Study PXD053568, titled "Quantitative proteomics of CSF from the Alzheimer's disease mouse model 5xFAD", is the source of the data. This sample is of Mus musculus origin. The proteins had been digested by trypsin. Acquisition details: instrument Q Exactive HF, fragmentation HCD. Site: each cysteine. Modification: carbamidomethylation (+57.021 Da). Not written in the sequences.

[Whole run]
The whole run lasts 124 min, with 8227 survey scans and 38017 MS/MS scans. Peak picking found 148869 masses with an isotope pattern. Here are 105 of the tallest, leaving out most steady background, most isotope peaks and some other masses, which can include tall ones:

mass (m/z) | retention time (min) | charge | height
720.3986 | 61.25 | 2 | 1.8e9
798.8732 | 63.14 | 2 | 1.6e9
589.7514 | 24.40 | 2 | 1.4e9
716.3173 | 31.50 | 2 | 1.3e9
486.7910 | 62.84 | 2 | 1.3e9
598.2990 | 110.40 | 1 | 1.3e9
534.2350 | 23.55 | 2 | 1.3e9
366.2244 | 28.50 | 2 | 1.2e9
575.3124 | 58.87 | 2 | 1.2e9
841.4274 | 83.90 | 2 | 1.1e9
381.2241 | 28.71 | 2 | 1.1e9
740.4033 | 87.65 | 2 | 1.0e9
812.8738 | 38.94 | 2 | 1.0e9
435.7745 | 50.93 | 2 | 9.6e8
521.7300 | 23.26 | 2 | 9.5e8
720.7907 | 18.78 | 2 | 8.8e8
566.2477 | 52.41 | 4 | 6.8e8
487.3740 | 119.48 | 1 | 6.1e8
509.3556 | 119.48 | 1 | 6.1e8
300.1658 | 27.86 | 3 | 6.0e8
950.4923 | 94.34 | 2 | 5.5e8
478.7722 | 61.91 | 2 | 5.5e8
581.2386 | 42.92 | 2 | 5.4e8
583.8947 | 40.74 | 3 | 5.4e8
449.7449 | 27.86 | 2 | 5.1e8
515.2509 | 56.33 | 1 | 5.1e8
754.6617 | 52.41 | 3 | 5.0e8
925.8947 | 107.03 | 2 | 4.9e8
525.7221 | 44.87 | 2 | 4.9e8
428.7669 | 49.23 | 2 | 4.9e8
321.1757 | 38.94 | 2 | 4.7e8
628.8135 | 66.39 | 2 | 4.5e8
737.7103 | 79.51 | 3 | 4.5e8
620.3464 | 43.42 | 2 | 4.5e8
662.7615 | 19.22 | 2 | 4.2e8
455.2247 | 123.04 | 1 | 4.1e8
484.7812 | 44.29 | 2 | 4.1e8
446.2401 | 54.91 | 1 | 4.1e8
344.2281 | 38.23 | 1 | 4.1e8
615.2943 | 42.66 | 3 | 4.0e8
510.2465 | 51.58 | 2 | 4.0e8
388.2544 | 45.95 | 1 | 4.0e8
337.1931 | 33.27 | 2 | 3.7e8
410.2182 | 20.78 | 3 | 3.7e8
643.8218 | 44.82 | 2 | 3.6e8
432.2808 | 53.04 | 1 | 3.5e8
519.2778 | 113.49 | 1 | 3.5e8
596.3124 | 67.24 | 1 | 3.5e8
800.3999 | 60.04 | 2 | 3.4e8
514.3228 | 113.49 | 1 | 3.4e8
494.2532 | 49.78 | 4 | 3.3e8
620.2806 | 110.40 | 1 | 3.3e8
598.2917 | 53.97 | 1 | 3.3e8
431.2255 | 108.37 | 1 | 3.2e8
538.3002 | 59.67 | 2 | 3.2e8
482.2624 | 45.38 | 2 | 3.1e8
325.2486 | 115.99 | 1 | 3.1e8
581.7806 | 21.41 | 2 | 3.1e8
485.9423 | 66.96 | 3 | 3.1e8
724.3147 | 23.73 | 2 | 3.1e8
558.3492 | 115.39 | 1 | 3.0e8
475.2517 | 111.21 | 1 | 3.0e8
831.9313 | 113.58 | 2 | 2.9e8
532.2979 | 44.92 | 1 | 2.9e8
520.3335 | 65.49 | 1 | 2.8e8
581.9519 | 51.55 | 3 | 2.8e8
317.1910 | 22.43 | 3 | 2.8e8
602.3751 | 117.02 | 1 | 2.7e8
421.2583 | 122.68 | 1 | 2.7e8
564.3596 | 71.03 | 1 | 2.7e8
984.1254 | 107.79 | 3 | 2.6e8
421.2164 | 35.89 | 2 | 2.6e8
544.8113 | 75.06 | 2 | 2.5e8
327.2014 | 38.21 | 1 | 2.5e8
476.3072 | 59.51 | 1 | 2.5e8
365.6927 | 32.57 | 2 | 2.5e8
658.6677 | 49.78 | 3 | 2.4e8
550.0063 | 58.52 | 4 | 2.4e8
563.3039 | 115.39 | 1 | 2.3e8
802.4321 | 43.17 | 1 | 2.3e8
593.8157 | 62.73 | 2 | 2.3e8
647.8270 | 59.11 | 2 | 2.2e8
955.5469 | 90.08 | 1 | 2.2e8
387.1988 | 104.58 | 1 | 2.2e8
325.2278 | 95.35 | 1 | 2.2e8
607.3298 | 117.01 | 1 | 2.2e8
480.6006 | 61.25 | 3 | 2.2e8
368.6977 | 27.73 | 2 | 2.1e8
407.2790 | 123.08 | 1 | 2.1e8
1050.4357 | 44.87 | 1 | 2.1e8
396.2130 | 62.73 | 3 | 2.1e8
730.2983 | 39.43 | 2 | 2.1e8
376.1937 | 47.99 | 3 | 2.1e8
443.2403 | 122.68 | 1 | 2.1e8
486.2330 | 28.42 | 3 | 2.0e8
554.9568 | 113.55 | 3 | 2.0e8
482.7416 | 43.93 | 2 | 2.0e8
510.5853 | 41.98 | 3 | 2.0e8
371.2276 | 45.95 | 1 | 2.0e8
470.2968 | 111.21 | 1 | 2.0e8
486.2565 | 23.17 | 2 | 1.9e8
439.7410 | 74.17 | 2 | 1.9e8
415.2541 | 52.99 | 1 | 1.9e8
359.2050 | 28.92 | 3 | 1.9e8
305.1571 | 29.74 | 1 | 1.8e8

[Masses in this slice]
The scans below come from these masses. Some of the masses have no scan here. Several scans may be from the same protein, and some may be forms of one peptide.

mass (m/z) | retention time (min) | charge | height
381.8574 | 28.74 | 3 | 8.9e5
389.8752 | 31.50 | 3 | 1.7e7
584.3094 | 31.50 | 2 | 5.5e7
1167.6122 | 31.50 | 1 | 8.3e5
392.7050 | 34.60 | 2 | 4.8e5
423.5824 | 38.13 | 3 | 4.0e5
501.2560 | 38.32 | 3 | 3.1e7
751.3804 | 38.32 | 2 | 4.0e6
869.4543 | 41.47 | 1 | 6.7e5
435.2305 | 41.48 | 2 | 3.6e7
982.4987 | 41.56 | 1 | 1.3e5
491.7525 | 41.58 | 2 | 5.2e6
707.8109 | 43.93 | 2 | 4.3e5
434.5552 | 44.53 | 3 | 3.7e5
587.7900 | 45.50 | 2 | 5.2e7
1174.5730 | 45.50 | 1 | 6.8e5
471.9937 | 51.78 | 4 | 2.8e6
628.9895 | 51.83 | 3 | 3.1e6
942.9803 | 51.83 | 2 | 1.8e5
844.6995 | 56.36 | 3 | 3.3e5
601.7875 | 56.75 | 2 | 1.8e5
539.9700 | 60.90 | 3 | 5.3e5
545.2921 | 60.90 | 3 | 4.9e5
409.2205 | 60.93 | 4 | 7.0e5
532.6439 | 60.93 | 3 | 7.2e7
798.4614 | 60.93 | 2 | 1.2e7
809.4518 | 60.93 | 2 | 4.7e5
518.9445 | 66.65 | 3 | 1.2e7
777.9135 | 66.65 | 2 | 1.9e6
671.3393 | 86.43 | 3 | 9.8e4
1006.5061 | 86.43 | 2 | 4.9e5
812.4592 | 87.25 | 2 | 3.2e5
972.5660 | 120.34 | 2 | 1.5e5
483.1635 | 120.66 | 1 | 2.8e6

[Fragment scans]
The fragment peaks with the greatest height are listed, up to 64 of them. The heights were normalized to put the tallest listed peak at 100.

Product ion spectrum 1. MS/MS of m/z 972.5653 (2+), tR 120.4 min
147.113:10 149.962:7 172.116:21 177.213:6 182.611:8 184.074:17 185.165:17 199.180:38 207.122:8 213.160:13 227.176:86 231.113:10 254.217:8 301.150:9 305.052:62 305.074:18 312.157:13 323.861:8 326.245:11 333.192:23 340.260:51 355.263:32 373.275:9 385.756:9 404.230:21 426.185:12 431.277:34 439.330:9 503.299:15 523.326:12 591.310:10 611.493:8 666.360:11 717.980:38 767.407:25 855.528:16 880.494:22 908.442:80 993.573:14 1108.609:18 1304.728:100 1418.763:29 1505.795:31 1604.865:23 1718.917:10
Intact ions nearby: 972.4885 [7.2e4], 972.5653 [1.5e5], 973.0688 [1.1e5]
Peptide call: LLIVSNPVDILTYVAWK (0.99)
Fragment annotation: {"1304.728": "y11", "227.176": "b2", "340.260": "b3", "199.180": "a2", "1505.795": "y13", "1418.763": "y12", "767.407": "y6", "1604.865": "y14", "333.192": "y2", "880.494": "y7", "404.230": "y3", "1108.609": "y9", "185.165": "internal-IV-CO", "503.299": "y4", "993.573": "y8", "213.160": "internal-IV", "312.157": "internal-PVD", "666.360": "y5", "326.245": "internal-LIV", "147.113": "y1", "301.150": "internal-VSN", "439.330": "b4"}

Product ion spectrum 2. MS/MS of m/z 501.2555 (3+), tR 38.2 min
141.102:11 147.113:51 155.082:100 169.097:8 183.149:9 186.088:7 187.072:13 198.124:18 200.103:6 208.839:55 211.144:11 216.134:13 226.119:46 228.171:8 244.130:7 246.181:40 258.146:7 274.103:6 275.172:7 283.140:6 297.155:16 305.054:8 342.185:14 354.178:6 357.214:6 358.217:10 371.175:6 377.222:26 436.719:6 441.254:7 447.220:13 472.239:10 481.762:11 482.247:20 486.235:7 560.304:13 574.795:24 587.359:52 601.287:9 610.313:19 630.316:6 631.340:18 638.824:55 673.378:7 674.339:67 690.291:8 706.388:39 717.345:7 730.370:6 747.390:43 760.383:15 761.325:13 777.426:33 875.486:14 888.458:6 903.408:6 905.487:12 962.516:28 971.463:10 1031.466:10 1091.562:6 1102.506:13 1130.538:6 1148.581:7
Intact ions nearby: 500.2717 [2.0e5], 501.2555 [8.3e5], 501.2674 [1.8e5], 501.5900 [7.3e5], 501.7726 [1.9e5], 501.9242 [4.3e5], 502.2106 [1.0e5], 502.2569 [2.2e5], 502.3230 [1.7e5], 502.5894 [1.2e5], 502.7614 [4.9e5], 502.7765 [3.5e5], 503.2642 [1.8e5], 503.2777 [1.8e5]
Peptide call: GPAGAGESKCPLMVK (0.99)
Fragment annotation: {"155.082": "b2", "674.339": "y13(2+)", "638.824": "y12(2+)", "587.359": "y5", "147.113": "y1", "226.119": "b3", "747.390": "y6", "246.181": "y2", "962.516": "y8", "377.222": "y3", "574.795": "y10(2+)", "482.247": "y14(3+)", "610.313": "y11(2+)", "198.124": "a3", "297.155": "internal-PAGA", "342.185": "internal-PLM", "875.486": "y7", "187.072": "internal-GE", "216.134": "internal-SK", "481.762": "y8(2+)", "211.144": "internal-PL", "141.102": "internal-PA-CO", "183.149": "internal-PL-CO", "169.097": "internal-PA", "228.171": "y2-H2O", "441.254": "internal-PLMV", "186.088": "internal-GAG", "1148.581": "y10", "730.370": "y6-NH3", "283.140": "b4", "630.316": "y12-NH3(2+)", "354.178": "b5", "1091.562": "y9", "200.103": "internal-AGA", "274.103": "internal-GES", "371.175": "internal-CPL"}

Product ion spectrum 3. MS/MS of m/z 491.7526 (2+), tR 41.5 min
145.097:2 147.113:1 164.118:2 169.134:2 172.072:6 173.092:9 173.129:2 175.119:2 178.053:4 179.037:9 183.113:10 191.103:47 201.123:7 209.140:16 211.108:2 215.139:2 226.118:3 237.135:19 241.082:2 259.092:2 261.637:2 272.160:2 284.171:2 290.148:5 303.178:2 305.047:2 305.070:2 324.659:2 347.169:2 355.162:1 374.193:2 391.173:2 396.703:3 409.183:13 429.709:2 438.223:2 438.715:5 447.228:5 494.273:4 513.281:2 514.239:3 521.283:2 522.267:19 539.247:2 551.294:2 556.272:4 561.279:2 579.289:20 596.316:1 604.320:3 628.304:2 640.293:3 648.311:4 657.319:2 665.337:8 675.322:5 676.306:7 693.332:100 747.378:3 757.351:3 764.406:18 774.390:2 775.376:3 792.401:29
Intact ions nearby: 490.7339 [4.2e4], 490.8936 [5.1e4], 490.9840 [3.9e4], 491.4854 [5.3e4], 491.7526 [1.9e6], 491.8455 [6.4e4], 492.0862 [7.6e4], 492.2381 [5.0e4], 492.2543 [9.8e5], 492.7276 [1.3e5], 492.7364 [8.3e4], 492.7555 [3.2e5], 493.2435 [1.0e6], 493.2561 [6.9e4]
Peptide call: HVGDLGNVTA (0.99)
Fragment annotation: {"693.332": "b7", "191.103": "y2", "792.401": "b8", "579.289": "b6", "237.135": "b2", "522.267": "b5", "764.406": "a8", "209.140": "a2", "409.183": "b4", "183.113": "internal-VT-H2O", "173.092": "y2-H2O", "665.337": "a7", "201.123": "internal-VT", "676.306": "b7-NH3", "172.072": "internal-GN", "675.322": "b7-H2O", "447.228": "b9(2+)", "438.715": "b9-NH3(2+)", "290.148": "b6(2+)", "494.273": "a5", "775.376": "b8-NH3", "396.703": "b8(2+)", "774.390": "b8-H2O", "347.169": "b7(2+)", "173.129": "internal-VT-CO", "551.294": "a6", "261.637": "b5(2+)", "391.173": "b4-H2O", "561.279": "b6-H2O", "272.160": "y3-H2O", "438.223": "b9-H2O(2+)"}

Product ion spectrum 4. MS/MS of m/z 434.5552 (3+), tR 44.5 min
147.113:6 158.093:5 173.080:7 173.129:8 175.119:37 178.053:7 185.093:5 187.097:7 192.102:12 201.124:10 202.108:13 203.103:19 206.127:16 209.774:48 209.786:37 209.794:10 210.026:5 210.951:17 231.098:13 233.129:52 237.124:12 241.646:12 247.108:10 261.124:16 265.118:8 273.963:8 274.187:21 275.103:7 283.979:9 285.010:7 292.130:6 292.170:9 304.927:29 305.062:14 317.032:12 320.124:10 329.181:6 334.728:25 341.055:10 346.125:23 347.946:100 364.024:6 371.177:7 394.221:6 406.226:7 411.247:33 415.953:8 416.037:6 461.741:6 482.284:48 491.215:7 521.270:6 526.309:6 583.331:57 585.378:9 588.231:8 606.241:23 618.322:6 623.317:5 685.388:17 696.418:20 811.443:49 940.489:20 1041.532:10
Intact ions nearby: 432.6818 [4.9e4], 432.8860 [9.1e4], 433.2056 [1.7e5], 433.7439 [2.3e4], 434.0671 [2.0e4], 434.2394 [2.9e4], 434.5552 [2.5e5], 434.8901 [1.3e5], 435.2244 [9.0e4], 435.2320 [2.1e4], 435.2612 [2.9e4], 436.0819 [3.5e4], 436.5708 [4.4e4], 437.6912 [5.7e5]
Peptide call: PYTEDLTAHVR (0.99)
Fragment annotation: {"583.331": "y5", "233.129": "a2", "811.443": "y7", "482.284": "y4", "175.119": "y1", "411.247": "y3", "606.241": "b5", "346.125": "internal-TED", "274.187": "y2", "696.418": "y6", "940.489": "y8", "203.103": "internal-TE-CO", "261.124": "b2", "206.127": "y3(2+)", "231.098": "internal-TE", "237.124": "internal-YT-CO", "241.646": "y4(2+)", "1041.532": "y9", "247.108": "internal-YT-H2O", "292.170": "y5(2+)", "588.231": "b5-H2O", "265.118": "internal-YT", "406.226": "y7(2+)", "491.215": "b4", "461.741": "y8-H2O(2+)", "394.221": "y3-NH3", "521.270": "y9(2+)", "158.093": "y1-NH3"}

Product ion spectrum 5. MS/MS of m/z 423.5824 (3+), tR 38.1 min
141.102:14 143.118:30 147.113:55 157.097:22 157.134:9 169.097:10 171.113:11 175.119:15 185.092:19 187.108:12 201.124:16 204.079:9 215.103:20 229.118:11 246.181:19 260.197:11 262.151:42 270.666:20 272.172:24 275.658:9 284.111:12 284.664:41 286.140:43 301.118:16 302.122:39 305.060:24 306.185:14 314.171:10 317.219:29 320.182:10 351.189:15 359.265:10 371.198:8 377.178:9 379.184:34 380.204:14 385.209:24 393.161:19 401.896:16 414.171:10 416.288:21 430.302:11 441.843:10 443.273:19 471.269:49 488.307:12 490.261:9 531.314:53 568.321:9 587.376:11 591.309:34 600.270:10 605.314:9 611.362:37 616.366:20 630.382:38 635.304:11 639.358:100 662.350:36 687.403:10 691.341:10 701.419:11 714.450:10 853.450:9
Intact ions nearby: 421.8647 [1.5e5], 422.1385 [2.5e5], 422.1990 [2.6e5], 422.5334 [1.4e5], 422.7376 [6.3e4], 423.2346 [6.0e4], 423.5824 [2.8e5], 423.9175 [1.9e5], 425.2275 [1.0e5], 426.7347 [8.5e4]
Peptide call: AVRGSPAVDVAVK (0.99)
Fragment annotation: {"639.358": "b7", "147.113": "y1", "531.314": "y5", "471.269": "b5", "286.140": "internal-AVD", "284.664": "b6(2+)", "630.382": "y6", "611.362": "a7", "143.118": "a2", "317.219": "y3", "385.209": "internal-AVDV", "416.288": "y4", "246.181": "y2", "443.273": "a5", "171.113": "b2", "701.419": "y7", "314.171": "internal-VDV", "320.182": "b7(2+)", "275.658": "b6-H2O(2+)", "853.450": "b9", "568.321": "b6"}

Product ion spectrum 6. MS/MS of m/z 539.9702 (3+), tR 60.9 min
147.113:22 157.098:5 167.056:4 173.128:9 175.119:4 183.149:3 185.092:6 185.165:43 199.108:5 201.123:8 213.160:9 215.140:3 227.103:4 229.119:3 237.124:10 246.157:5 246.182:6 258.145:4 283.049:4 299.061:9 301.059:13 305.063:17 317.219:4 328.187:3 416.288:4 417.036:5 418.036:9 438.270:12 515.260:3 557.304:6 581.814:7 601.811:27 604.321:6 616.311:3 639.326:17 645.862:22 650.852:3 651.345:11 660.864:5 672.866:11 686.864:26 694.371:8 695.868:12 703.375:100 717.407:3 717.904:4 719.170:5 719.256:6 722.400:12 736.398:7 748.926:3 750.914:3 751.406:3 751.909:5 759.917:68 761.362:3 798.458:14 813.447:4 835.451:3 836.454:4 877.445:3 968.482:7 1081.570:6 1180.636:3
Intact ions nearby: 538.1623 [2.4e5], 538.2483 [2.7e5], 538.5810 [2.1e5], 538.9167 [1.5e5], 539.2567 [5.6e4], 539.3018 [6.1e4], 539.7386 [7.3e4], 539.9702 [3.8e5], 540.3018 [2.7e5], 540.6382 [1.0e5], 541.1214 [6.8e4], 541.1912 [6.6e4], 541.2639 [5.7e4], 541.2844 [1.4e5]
Compared with scan 5, the neutral mass is about 349.16 Da heavier. Shared peaks include scan 5's y1, y2, y3 and y4.
Peptide call: VLDAVRGSPAVDVAVK + a sodium ion in place of a proton (+21.982 Da) (site open) (0.90)
Fragment annotation: {"703.375": "y14(2+)", "759.917": "y15(2+)", "185.165": "a2", "601.811": "b12(2+)", "686.864": "b14(2+)", "645.862": "y13(2+)", "147.113": "y1", "651.345": "b13(2+)", "213.160": "b2", "694.371": "y14-H2O(2+)", "201.123": "internal-LD-CO", "736.398": "b15(2+)", "246.182": "y2", "185.092": "internal-SP", "157.098": "internal-SP-CO", "751.909": "y15-NH3(2+) isotope", "416.288": "y4", "317.219": "y3", "750.914": "y15-H2O(2+)", "751.406": "y15-NH3(2+)", "229.119": "internal-LD", "328.187": "b3"}

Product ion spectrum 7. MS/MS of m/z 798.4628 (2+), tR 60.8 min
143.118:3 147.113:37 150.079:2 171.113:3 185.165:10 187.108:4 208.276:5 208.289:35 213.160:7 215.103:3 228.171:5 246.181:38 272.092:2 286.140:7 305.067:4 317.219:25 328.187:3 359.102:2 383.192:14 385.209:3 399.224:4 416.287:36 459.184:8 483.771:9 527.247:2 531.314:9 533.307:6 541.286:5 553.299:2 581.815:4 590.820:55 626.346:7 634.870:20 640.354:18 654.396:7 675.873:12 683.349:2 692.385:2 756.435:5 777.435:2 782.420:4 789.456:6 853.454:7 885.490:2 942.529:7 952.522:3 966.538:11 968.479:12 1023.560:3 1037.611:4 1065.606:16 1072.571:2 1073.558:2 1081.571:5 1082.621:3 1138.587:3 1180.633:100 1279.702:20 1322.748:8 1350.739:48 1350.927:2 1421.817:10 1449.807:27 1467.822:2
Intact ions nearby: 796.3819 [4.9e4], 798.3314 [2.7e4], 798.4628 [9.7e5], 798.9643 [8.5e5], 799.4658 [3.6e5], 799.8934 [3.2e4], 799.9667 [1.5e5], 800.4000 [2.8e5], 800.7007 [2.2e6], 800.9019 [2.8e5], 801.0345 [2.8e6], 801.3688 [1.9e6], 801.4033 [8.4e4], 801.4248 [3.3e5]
Compared with scan 6, this peptide measures about 21.98 Da lighter. The peaks in common include that scan's b2, b3, y1, y2, y3 and y4. Shifted by that mass, divided by the ion's charge: scan 6's b12(2+) to 590.820, b13(2+) to 640.354, b14(2+) to 675.873, y13(2+) to 634.870, y14(2+) to 692.385.
Peptide call: VLDAVRGSPAVDVAVK (0.98)
Fragment annotation: {"1180.633": "b12", "590.820": "b12(2+)", "1350.739": "b14", "246.181": "y2", "147.113": "y1", "416.287": "y4", "1449.807": "b15", "317.219": "y3", "1279.702": "b13", "634.870": "y13(2+)", "640.354": "b13(2+)", "1065.606": "b11", "383.192": "internal-PAVD", "675.873": "b14(2+)", "966.538": "b10", "185.165": "a2", "1421.817": "a15", "483.771": "b10(2+)", "531.314": "y5", "1322.748": "a14", "213.160": "b2", "654.396": "b6", "286.140": "internal-DAV", "942.529": "y10", "533.307": "b11(2+)", "789.456": "precursor-H2O(2+)", "228.171": "y2-H2O", "187.108": "internal-VD-CO", "1037.611": "a11", "581.815": "b12-H2O(2+)", "399.224": "b4", "143.118": "internal-AV-CO", "328.187": "b3", "171.113": "internal-AV", "215.103": "internal-VD", "385.209": "internal-AVDV", "692.385": "y14(2+)", "553.299": "internal-PAVDVA"}

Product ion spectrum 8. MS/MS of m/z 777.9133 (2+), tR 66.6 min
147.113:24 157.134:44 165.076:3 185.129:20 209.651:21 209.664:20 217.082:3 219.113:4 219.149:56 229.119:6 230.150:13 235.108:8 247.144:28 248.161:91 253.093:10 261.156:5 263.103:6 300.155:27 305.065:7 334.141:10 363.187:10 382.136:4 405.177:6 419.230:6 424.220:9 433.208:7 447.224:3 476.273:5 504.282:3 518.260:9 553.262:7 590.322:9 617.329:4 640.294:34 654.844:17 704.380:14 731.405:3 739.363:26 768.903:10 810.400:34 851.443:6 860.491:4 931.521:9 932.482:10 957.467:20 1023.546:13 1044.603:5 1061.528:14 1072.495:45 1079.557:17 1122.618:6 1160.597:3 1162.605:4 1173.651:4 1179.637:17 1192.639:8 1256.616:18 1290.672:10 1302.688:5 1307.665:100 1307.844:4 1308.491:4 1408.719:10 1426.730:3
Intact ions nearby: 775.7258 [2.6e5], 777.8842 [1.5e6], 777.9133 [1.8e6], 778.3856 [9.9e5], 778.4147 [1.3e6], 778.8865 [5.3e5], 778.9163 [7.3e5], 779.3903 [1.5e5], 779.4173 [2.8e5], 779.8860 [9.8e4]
Peptide call: FVEGVYRVELDTK (0.99)
Fragment annotation: {"1307.665": "b11", "248.161": "y2", "219.149": "a2", "247.144": "b2", "147.113": "y1", "1079.557": "b9", "654.844": "y11(2+)", "1179.637": "y10", "704.380": "y6", "230.150": "y2-H2O", "1023.546": "y8", "768.903": "precursor-H2O(2+)", "363.187": "y3", "1408.719": "b12", "1290.672": "y11-H2O", "590.322": "y10(2+)", "1192.639": "b10", "433.208": "b4", "851.443": "b7", "1122.618": "y9", "229.119": "internal-VE", "476.273": "y4", "1162.605": "y10-NH3", "860.491": "y7", "217.082": "internal-DT"}

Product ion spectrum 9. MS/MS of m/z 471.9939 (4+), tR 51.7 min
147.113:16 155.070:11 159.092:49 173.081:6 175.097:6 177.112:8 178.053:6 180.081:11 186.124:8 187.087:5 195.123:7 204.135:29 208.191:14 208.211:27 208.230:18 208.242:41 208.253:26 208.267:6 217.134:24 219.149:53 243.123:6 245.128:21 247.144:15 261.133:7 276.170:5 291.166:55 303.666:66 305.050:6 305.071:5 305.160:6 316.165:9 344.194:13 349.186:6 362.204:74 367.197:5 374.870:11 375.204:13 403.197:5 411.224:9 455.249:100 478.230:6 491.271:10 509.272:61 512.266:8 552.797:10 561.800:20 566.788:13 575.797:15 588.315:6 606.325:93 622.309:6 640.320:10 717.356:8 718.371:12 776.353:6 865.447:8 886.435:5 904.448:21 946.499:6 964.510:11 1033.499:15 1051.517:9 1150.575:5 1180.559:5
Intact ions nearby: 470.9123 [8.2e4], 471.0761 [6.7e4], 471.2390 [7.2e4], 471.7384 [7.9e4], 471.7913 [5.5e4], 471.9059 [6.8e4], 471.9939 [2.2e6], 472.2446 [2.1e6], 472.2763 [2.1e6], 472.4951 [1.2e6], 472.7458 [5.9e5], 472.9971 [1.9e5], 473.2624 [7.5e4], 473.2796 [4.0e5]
Peptide call: VFKKTSEGSWEPFASGK (0.99)
Fragment annotation: {"606.325": "y6", "362.204": "y4", "303.666": "y6(2+)", "509.272": "y5", "291.166": "y3", "219.149": "a2", "159.092": "immonium W", "204.135": "y2", "217.134": "internal-PF-CO", "245.128": "internal-PF", "147.113": "y1", "575.797": "b10(2+)", "247.144": "b2", "344.194": "y4-H2O", "566.788": "b10-H2O(2+)", "964.510": "b9", "640.320": "b11(2+)", "316.165": "internal-PFA", "186.124": "y2-H2O", "717.356": "y7-H2O", "588.315": "y6-H2O", "946.499": "b9-H2O", "403.197": "internal-PFAS", "276.170": "internal-FK"}

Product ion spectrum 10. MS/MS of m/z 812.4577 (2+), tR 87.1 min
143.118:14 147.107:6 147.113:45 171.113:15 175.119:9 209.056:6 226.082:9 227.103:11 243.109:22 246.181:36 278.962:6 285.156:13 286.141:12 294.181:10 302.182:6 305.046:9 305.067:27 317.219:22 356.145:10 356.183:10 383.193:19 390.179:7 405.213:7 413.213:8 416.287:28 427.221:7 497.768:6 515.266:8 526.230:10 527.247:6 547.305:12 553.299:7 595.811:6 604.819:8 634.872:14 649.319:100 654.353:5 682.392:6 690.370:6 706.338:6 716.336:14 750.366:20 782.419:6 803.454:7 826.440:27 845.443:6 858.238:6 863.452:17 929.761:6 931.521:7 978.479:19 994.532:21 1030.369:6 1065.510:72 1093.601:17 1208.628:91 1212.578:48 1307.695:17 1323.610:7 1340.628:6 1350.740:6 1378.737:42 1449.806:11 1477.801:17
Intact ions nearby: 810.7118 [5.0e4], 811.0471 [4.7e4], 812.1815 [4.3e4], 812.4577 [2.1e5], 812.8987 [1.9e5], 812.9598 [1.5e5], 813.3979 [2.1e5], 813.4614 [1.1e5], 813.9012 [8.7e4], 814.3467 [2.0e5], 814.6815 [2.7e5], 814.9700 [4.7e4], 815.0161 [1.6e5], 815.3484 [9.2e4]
Against scan 7, the neutral mass is about 27.99 Da heavier. Shared peaks include that scan's y1, y2, y3, y4 and y13(2+). Moved by the same mass, divided by the ion's charge: scan 7's b3 to 356.183, b4 to 427.221, b6 to 682.392, b10 to 994.532, b10(2+) to 497.768.
Peptide call: [+27.9949]-VLDAVRGSPAVDVAVK (0.70)
Fragment annotation: {"1208.628": "b12", "147.113": "y1", "1378.737": "b14", "246.181": "y2", "416.287": "y4", "826.440": "b8", "317.219": "y3", "994.532": "b10", "383.193": "internal-PAVD", "1307.695": "b13", "1477.801": "b15", "1093.601": "b11", "171.113": "internal-AV", "143.118": "internal-AV-CO", "634.872": "y13(2+)", "286.141": "internal-DAV", "547.305": "b11(2+)", "1449.806": "a15", "356.183": "b3", "604.819": "b12(2+)", "803.454": "precursor-H2O(2+)", "405.213": "b8-NH3(2+)", "553.299": "internal-PAVDVA", "427.221": "b4", "497.768": "b10(2+)", "595.811": "b12-H2O(2+)", "1350.740": "a14", "682.392": "b6", "654.353": "b13(2+)"}

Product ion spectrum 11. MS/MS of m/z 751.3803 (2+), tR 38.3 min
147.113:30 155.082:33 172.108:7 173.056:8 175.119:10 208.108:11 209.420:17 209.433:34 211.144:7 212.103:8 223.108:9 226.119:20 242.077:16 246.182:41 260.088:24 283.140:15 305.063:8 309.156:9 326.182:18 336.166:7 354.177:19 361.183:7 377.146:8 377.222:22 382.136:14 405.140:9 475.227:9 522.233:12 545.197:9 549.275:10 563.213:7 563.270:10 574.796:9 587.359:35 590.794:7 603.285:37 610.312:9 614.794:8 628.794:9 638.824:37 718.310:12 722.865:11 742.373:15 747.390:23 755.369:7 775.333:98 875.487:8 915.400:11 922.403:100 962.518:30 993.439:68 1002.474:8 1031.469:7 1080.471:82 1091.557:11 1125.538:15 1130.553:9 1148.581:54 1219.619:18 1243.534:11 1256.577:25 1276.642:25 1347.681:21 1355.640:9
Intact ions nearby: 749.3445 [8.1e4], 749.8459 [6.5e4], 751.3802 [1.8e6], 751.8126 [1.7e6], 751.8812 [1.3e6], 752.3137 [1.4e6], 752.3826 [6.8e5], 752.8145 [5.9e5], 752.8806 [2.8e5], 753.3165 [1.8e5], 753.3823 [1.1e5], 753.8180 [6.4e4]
The same neutral mass as scan 2, at another charge and at about the same time. The peaks in common include that scan's y6, y7, y8, y9, y10, y10(2+), y11(2+) and y12(2+).
Peptide call: GPAGAGESKCPLMVK (0.99)
Fragment annotation: {"1148.581": "y10", "246.182": "y2", "638.824": "y12(2+)", "587.359": "y5", "155.082": "b2", "147.113": "y1", "962.518": "y8", "1256.577": "b13", "1276.642": "y12", "747.390": "y6", "377.222": "y3", "1347.681": "y13", "226.119": "b3", "354.177": "b5", "1219.619": "y11", "326.182": "a5", "742.373": "precursor-H2O(2+)", "1125.538": "b12", "283.140": "b4", "522.233": "b7-H2O", "1091.557": "y9", "915.400": "b10", "722.865": "y14(2+)", "208.108": "b3-H2O", "563.270": "b12(2+)", "610.312": "y11(2+)", "628.794": "b13(2+)", "1355.640": "b14", "574.796": "y10(2+)", "875.487": "y7", "755.369": "b9", "336.166": "b5-H2O", "211.144": "internal-PL"}

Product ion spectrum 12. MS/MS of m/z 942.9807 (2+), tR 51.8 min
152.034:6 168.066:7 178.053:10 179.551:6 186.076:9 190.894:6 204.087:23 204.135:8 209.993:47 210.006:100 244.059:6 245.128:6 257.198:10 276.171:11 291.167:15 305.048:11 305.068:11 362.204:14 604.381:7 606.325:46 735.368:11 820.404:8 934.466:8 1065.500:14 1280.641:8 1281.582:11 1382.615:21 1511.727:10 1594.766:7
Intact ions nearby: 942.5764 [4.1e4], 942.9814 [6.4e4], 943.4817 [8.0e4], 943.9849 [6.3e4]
Same neutral mass as scan 9, at another charge and at about the same time. The peaks in common include scan 9's y2, y3, y4 and y6.
Peptide call: VFKKTSEGSWEPFASGK (0.99)
Fragment annotation: {"606.325": "y6", "1382.615": "y13", "291.167": "y3", "1065.500": "y10", "362.204": "y4", "735.368": "y7", "1281.582": "y12", "934.466": "precursor-NH3(2+)", "204.135": "y2", "604.381": "b5"}

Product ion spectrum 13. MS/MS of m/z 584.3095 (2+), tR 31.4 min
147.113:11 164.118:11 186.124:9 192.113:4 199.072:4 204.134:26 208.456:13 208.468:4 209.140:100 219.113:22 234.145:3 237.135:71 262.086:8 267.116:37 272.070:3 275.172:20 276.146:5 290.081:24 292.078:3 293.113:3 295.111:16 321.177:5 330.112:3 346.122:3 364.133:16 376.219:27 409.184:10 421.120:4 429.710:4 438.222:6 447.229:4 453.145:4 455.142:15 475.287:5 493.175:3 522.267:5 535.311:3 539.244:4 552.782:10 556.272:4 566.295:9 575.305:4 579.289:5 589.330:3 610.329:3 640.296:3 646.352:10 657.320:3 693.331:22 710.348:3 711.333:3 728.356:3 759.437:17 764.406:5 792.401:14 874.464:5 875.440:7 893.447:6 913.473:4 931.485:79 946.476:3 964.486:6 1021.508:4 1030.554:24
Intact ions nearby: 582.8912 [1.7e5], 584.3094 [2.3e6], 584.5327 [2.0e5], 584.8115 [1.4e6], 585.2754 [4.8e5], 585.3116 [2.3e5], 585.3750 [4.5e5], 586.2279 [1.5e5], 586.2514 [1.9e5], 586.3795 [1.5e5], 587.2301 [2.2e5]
Against scan 3, the neutral mass is about 185.11 Da heavier. The peaks in common include scan 3's b2, b4, b5, b6, b7, b8 and b9(2+). Shifted by that mass: that scan's y2 to 376.219 (y4 here).
Peptide call: HVGDLGNVTAGK (0.99)
Fragment annotation: {"209.140": "a2", "931.485": "y10", "237.135": "b2", "376.219": "y4", "204.134": "y2", "1030.554": "y11", "693.331": "b7", "275.172": "y3", "759.437": "y8", "792.401": "b8", "147.113": "y1", "409.184": "b4", "646.352": "y7", "186.124": "y2-H2O", "875.440": "b9-H2O", "964.486": "b10", "893.447": "b9", "438.222": "b9-H2O(2+)", "522.267": "b5", "475.287": "y5", "874.464": "y9", "276.146": "b3-H2O", "579.289": "b6", "764.406": "a8", "1021.508": "b11", "575.305": "precursor-H2O(2+)", "913.473": "y10-H2O", "447.229": "b9(2+)", "589.330": "y6", "946.476": "b10-H2O"}

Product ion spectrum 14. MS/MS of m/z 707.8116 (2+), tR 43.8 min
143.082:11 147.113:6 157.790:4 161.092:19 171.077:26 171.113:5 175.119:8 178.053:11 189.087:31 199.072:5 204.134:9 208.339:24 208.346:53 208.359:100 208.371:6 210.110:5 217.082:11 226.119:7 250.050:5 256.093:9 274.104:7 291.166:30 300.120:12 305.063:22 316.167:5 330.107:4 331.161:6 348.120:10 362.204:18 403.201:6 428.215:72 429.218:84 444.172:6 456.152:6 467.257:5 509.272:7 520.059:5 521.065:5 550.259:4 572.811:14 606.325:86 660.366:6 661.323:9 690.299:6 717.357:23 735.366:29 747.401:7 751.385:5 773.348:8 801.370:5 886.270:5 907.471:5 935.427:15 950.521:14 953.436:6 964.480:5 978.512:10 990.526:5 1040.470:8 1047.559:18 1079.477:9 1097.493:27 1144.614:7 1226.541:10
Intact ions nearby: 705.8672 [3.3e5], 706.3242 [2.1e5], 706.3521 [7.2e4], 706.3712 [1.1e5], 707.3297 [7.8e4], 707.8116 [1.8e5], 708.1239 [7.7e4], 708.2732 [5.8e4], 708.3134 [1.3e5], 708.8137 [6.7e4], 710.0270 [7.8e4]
Relative to scan 9, the neutral mass is about 470.34 Da lighter. Recurring here: scan 9's y1, y2, y3, y4, y5 and y6.
Peptide call: TSEGSW[+31.9898]EPFASGK (0.90)
Fragment annotation: {"606.325": "y6", "189.087": "b2", "291.166": "y3", "735.366": "y7", "1097.493": "y10", "171.077": "b2-H2O", "717.357": "y7-H2O", "161.092": "a2", "362.204": "y4", "935.427": "y8-H2O", "300.120": "b3-H2O", "1226.541": "y11", "204.134": "y2", "1079.477": "y10-H2O", "256.093": "internal-SEG-H2O", "1040.470": "y9", "274.104": "internal-SEG", "509.272": "y5", "953.436": "y8", "444.172": "b5-H2O", "147.113": "y1", "316.167": "internal-PFA"}

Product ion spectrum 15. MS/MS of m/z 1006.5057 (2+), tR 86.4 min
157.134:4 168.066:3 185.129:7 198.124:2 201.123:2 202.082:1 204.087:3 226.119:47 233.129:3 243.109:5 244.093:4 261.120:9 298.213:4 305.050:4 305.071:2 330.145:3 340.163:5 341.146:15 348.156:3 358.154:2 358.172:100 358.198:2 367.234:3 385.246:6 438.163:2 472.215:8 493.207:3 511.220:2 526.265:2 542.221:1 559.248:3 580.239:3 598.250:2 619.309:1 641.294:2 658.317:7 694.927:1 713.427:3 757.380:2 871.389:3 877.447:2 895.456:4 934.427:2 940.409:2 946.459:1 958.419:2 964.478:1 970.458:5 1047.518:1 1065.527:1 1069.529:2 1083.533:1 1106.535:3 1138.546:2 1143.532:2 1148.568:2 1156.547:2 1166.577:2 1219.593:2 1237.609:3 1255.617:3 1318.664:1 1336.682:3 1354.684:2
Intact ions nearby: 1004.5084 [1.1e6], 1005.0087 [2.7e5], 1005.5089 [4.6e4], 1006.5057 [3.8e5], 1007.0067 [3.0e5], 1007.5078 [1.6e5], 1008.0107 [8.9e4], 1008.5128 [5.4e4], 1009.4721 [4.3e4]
Peptide call: ALLSPYSYSTTAVVSNPQN (0.99)
Fragment annotation: {"358.172": "y3", "226.119": "internal-PQ", "341.146": "y3-NH3", "261.120": "y2", "472.215": "y4", "185.129": "b2", "658.317": "y6", "385.246": "b4", "340.163": "y3-H2O", "243.109": "y2-H2O", "157.134": "a2", "298.213": "b3", "244.093": "y2-NH3", "895.456": "b8", "1255.617": "b12", "1237.609": "b12-H2O", "559.248": "y5", "348.156": "internal-SPY", "330.145": "internal-SPY-H2O", "1336.682": "b13-H2O", "367.234": "b4-H2O", "757.380": "y7", "201.123": "internal-LS", "198.124": "internal-PQ-CO", "1166.577": "b11-H2O", "877.447": "b8-H2O", "641.294": "y6-NH3", "1354.684": "b13", "598.250": "internal-PYSYS", "511.220": "internal-PYSY", "964.478": "b9-H2O", "1083.533": "b10", "1065.527": "b10-H2O", "202.082": "internal-SN", "542.221": "y5-NH3"}

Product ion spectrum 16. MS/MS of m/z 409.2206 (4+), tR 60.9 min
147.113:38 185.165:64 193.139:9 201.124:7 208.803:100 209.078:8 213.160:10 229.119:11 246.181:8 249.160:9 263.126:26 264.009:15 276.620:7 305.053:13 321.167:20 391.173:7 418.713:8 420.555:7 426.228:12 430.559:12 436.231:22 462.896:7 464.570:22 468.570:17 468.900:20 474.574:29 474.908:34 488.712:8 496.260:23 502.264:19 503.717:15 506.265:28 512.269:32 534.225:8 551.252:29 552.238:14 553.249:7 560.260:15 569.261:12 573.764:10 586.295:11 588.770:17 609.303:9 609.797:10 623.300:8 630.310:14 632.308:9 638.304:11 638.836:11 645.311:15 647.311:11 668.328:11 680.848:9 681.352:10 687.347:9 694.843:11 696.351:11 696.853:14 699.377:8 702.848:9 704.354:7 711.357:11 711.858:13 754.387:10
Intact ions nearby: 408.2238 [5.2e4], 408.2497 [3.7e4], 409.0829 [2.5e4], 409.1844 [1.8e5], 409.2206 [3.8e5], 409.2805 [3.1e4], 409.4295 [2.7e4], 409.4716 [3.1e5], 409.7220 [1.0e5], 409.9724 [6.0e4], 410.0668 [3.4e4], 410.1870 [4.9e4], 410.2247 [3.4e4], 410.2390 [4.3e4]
Against scan 7, this peptide measures about 37.94 Da heavier. Recurring here: that scan's b2, y1 and y2. Shifted by that mass, divided by the ion's charge: that scan's b12(2+) to 609.797, b14(2+) to 694.843, y5 to 569.261, y14(2+) to 711.357.
Peptide call: VLDAVRGSPAVDVAVK and a calcium ion in place of two protons (+37.947 Da), position not fixed by the fragments (0.90)
Fragment annotation: {"185.165": "a2", "147.113": "y1", "474.908": "y14(3+) isotope", "512.269": "y15(3+)", "474.574": "y14(3+)", "551.252": "y5-H2O", "436.231": "y13(3+)", "552.238": "y5-NH3", "711.858": "y14(2+) isotope", "569.261": "y5", "711.357": "y14(2+)", "694.843": "b14(2+)", "668.328": "y6", "609.797": "b12(2+)", "213.160": "b2", "702.848": "y14-NH3(2+)", "246.181": "y2", "418.713": "y8(2+)", "276.620": "y5-NH3(2+)"}

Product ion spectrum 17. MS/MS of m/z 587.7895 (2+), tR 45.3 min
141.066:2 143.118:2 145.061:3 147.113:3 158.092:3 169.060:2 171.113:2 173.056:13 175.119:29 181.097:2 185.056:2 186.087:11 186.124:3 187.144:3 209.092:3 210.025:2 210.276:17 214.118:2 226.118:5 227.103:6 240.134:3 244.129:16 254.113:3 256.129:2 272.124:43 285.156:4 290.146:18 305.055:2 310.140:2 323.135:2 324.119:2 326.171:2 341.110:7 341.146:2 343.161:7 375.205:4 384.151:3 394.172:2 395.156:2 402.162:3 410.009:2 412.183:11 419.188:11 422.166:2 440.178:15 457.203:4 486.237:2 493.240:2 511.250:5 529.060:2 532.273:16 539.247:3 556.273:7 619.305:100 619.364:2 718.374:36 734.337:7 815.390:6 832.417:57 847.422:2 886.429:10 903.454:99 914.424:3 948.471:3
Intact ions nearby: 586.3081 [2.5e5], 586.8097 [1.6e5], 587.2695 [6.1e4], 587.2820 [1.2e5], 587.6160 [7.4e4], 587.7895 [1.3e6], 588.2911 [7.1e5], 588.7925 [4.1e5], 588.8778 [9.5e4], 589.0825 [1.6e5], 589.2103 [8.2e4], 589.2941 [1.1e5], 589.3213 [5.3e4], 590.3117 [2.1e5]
Peptide call: DGVANVSIEDR (0.99)
Fragment annotation: {"619.305": "y5", "903.454": "y8", "832.417": "y7", "272.124": "b3", "718.374": "y6", "175.119": "y1", "290.146": "y2", "532.273": "y4", "244.129": "a3", "440.178": "b5-NH3", "173.056": "b2", "186.087": "internal-AN", "419.188": "y3", "886.429": "y8-NH3", "556.273": "b6", "343.161": "b4", "815.390": "y7-NH3", "285.156": "internal-VAN", "457.203": "b5", "158.092": "y1-NH3", "539.247": "b6-NH3", "186.124": "internal-NV-CO", "402.162": "y3-NH3", "254.113": "b3-H2O", "145.061": "a2", "214.118": "internal-NV", "171.113": "internal-VA", "143.118": "internal-VA-CO"}

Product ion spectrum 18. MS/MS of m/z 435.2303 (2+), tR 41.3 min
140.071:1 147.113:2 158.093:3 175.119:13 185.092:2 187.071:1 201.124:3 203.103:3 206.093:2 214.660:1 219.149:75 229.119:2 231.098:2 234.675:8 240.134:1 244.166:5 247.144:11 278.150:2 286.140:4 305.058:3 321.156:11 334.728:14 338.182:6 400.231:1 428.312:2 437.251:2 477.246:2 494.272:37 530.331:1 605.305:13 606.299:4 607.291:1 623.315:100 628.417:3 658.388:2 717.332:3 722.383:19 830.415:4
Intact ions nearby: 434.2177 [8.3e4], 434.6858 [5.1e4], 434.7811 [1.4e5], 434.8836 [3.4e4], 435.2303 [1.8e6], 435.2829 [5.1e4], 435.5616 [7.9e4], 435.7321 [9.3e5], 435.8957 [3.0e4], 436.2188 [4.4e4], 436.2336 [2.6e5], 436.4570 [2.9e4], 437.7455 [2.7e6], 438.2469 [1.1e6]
Against scan 8, the neutral mass is about 685.37 Da lighter. The peaks in common include scan 8's b2. Shifted by that mass: scan 8's y7 to 175.119 (y1 here), y8 to 338.182 (y2 here), y9 to 437.251 (y3 here), y10 to 494.272 (y4 here).
Peptide call: FVEGVYR (0.99)
Fragment annotation: {"623.315": "y5", "219.149": "a2", "494.272": "y4", "722.383": "y6", "175.119": "y1", "605.305": "y5-H2O", "321.156": "y2-NH3", "247.144": "b2", "338.182": "y2", "286.140": "internal-VEG", "158.093": "y1-NH3", "201.124": "internal-VE-CO", "229.119": "internal-VE", "437.251": "y3", "477.246": "y4-NH3", "187.071": "internal-EG"}

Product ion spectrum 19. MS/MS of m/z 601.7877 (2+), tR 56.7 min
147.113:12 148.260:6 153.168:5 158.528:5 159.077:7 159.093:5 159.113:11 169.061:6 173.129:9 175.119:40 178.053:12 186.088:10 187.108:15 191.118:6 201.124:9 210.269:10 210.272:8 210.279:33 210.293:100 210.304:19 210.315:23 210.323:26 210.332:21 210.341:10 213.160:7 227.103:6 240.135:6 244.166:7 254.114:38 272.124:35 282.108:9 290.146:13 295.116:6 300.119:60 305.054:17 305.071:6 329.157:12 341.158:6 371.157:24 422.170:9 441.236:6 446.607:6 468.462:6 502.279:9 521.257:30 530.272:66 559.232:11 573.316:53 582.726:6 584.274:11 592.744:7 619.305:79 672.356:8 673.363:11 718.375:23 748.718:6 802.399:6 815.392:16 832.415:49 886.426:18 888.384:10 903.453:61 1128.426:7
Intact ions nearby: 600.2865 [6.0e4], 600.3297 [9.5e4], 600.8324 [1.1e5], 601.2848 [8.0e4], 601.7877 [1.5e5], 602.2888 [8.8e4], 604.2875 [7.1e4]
Relative to scan 17, the neutral mass is about 28.00 Da heavier. The peaks in common include scan 17's y1, y2, y5, y6, y7 and y8. Moved by the same mass: scan 17's b3 to 300.119, b4 to 371.157, b6 to 584.274.
Peptide call: [+27.9949]-DGVANVSIEDR (0.85)
Fragment annotation: {"619.305": "y5", "530.272": "y10(2+)", "903.453": "y8", "300.119": "b3", "832.415": "y7", "175.119": "y1", "272.124": "a3", "371.157": "b4", "718.375": "y6", "886.426": "y8-NH3", "815.392": "y7-NH3", "187.108": "internal-VS", "290.146": "y2", "159.113": "internal-VS-CO", "584.274": "b6", "186.088": "internal-AN", "201.124": "internal-SI", "173.129": "internal-SI-CO", "282.108": "b3-H2O"}

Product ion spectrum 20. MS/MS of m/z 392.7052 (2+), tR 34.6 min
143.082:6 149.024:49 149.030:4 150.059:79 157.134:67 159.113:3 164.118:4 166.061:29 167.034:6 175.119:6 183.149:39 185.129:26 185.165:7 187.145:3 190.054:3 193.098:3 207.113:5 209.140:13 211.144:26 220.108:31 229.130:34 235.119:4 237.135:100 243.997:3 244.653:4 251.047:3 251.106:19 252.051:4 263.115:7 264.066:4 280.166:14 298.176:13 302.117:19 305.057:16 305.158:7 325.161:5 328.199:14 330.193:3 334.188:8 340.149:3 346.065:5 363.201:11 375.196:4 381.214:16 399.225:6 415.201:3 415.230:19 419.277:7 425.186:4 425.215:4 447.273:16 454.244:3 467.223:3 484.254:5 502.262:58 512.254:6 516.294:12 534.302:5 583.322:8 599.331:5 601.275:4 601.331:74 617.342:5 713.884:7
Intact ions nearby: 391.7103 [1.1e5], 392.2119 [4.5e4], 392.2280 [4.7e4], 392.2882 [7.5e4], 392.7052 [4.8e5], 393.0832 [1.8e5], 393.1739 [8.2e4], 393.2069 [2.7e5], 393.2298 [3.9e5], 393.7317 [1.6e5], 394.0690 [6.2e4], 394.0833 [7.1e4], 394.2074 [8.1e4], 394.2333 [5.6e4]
Peptide call: VHPISTM (0.95)
Fragment annotation: {"237.135": "b2", "150.059": "y1", "251.106": "y2", "447.273": "b4", "280.166": "internal-PIS-H2O", "209.140": "a2", "298.176": "internal-PIS", "516.294": "b5-H2O", "334.188": "b3", "419.277": "a4", "399.225": "internal-PIST", "534.302": "b5", "617.342": "b6-H2O"}

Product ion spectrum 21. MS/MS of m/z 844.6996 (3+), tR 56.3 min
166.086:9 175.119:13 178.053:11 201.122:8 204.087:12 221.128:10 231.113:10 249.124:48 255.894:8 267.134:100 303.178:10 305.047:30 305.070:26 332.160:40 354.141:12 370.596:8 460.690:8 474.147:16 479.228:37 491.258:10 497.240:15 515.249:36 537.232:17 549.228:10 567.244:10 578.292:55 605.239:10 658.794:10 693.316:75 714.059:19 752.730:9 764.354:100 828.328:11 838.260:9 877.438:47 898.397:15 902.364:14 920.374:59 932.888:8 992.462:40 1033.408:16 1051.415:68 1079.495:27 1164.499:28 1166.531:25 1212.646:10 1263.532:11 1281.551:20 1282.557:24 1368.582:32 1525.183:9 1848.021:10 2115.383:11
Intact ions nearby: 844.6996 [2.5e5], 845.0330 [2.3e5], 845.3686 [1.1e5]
Peptide call: EHSPPEDGAMLSDSSDLADSTSGAR (0.99)
Fragment annotation: {"764.354": "y8", "693.316": "y7", "1051.415": "b10", "920.374": "b9", "578.292": "y6", "877.438": "y9", "992.462": "y10", "1368.582": "y14", "1164.499": "b11", "1079.495": "y11", "1166.531": "y12", "1282.557": "y13 isotope", "1281.551": "y13", "1033.408": "b10-H2O", "902.364": "b9-H2O", "175.119": "y1", "354.141": "b3", "828.328": "b16(2+)", "567.244": "internal-PPEDGA", "491.258": "y5", "303.178": "y3", "460.690": "b9(2+)", "201.122": "internal-LS"}

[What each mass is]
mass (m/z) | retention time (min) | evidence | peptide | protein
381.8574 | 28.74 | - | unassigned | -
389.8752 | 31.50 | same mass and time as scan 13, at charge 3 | HVGDLGNVTAGK | Sod1
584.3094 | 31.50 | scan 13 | HVGDLGNVTAGK | Sod1
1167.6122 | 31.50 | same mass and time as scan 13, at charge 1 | HVGDLGNVTAGK | Sod1
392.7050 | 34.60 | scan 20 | VHPISTM | Ldha
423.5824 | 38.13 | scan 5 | AVRGSPAVDVAVK | Ttr
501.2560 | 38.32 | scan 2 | GPAGAGESKCPLMVK | Ttr
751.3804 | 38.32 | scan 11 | GPAGAGESKCPLMVK | Ttr
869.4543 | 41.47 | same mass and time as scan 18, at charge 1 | FVEGVYR | Ttr
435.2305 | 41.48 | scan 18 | FVEGVYR | Ttr
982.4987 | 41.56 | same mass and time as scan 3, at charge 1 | HVGDLGNVTA | Sod1
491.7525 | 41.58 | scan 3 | HVGDLGNVTA | Sod1
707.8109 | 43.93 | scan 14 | TSEGSW[+31.9898]EPFASGK | Ttr
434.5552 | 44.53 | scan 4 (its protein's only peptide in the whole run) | PYTEDLTAHVR | Galnt18 (rests on one peptide)
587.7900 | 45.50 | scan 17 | DGVANVSIEDR | Sod1
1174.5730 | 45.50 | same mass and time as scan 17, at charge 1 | DGVANVSIEDR | Sod1
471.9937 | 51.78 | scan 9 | VFKKTSEGSWEPFASGK | Ttr
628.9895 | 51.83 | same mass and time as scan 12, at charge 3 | VFKKTSEGSWEPFASGK | Ttr
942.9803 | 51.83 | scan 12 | VFKKTSEGSWEPFASGK | Ttr
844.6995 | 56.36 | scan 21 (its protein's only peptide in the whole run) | EHSPPEDGAMLSDSSDLADSTSGAR | Heg1 (rests on one peptide)
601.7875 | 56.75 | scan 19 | [+27.9949]-DGVANVSIEDR | Sod1
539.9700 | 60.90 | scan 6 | VLDAVRGSPAVDVAVK + a sodium ion in place of a proton (+21.982 Da) (site open) | Ttr
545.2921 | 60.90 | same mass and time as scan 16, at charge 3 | VLDAVRGSPAVDVAVK with a calcium ion in place of two protons (+37.947 Da); the site is not settled | Ttr
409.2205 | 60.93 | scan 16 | VLDAVRGSPAVDVAVK plus a calcium ion in place of two protons (+37.947 Da), site not determined | Ttr
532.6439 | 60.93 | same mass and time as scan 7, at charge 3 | VLDAVRGSPAVDVAVK | Ttr
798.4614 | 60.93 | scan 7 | VLDAVRGSPAVDVAVK | Ttr
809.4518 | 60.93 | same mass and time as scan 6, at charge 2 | VLDAVRGSPAVDVAVK plus a sodium ion in place of a proton (+21.982 Da), site not determined | Ttr
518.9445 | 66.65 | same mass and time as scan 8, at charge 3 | FVEGVYRVELDTK | Ttr
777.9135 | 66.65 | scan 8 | FVEGVYRVELDTK | Ttr
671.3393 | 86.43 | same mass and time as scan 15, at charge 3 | ALLSPYSYSTTAVVSNPQN | Ttr
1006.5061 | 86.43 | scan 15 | ALLSPYSYSTTAVVSNPQN | Ttr
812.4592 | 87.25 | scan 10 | [+27.9949]-VLDAVRGSPAVDVAVK (uncertain) | Ttr, if the peptide is right
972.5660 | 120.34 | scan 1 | LLIVSNPVDILTYVAWK | Ldha
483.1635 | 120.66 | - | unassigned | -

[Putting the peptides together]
- Scans 1 and 20: 2 peptides of L-lactate dehydrogenase A chain (Ldha, P06151). These scans cover residues 133-149 and 270-276 of its 332 residues.
- Scans 2, 5, 6, 7, 8, 9, 11, 12, 14, 15, 16 and 18: 8 peptides of Transthyretin (Ttr, P07309). These scans cover residues 21-68, 84-96 and 129-147 of its 147 residues. Scan 10 may belong here too.
- Scans 3, 13, 17 and 19: 3 peptides of Superoxide dismutase [Cu-Zn] (Sod1, P08228). These scans cover residues 81-103 of its 154 residues.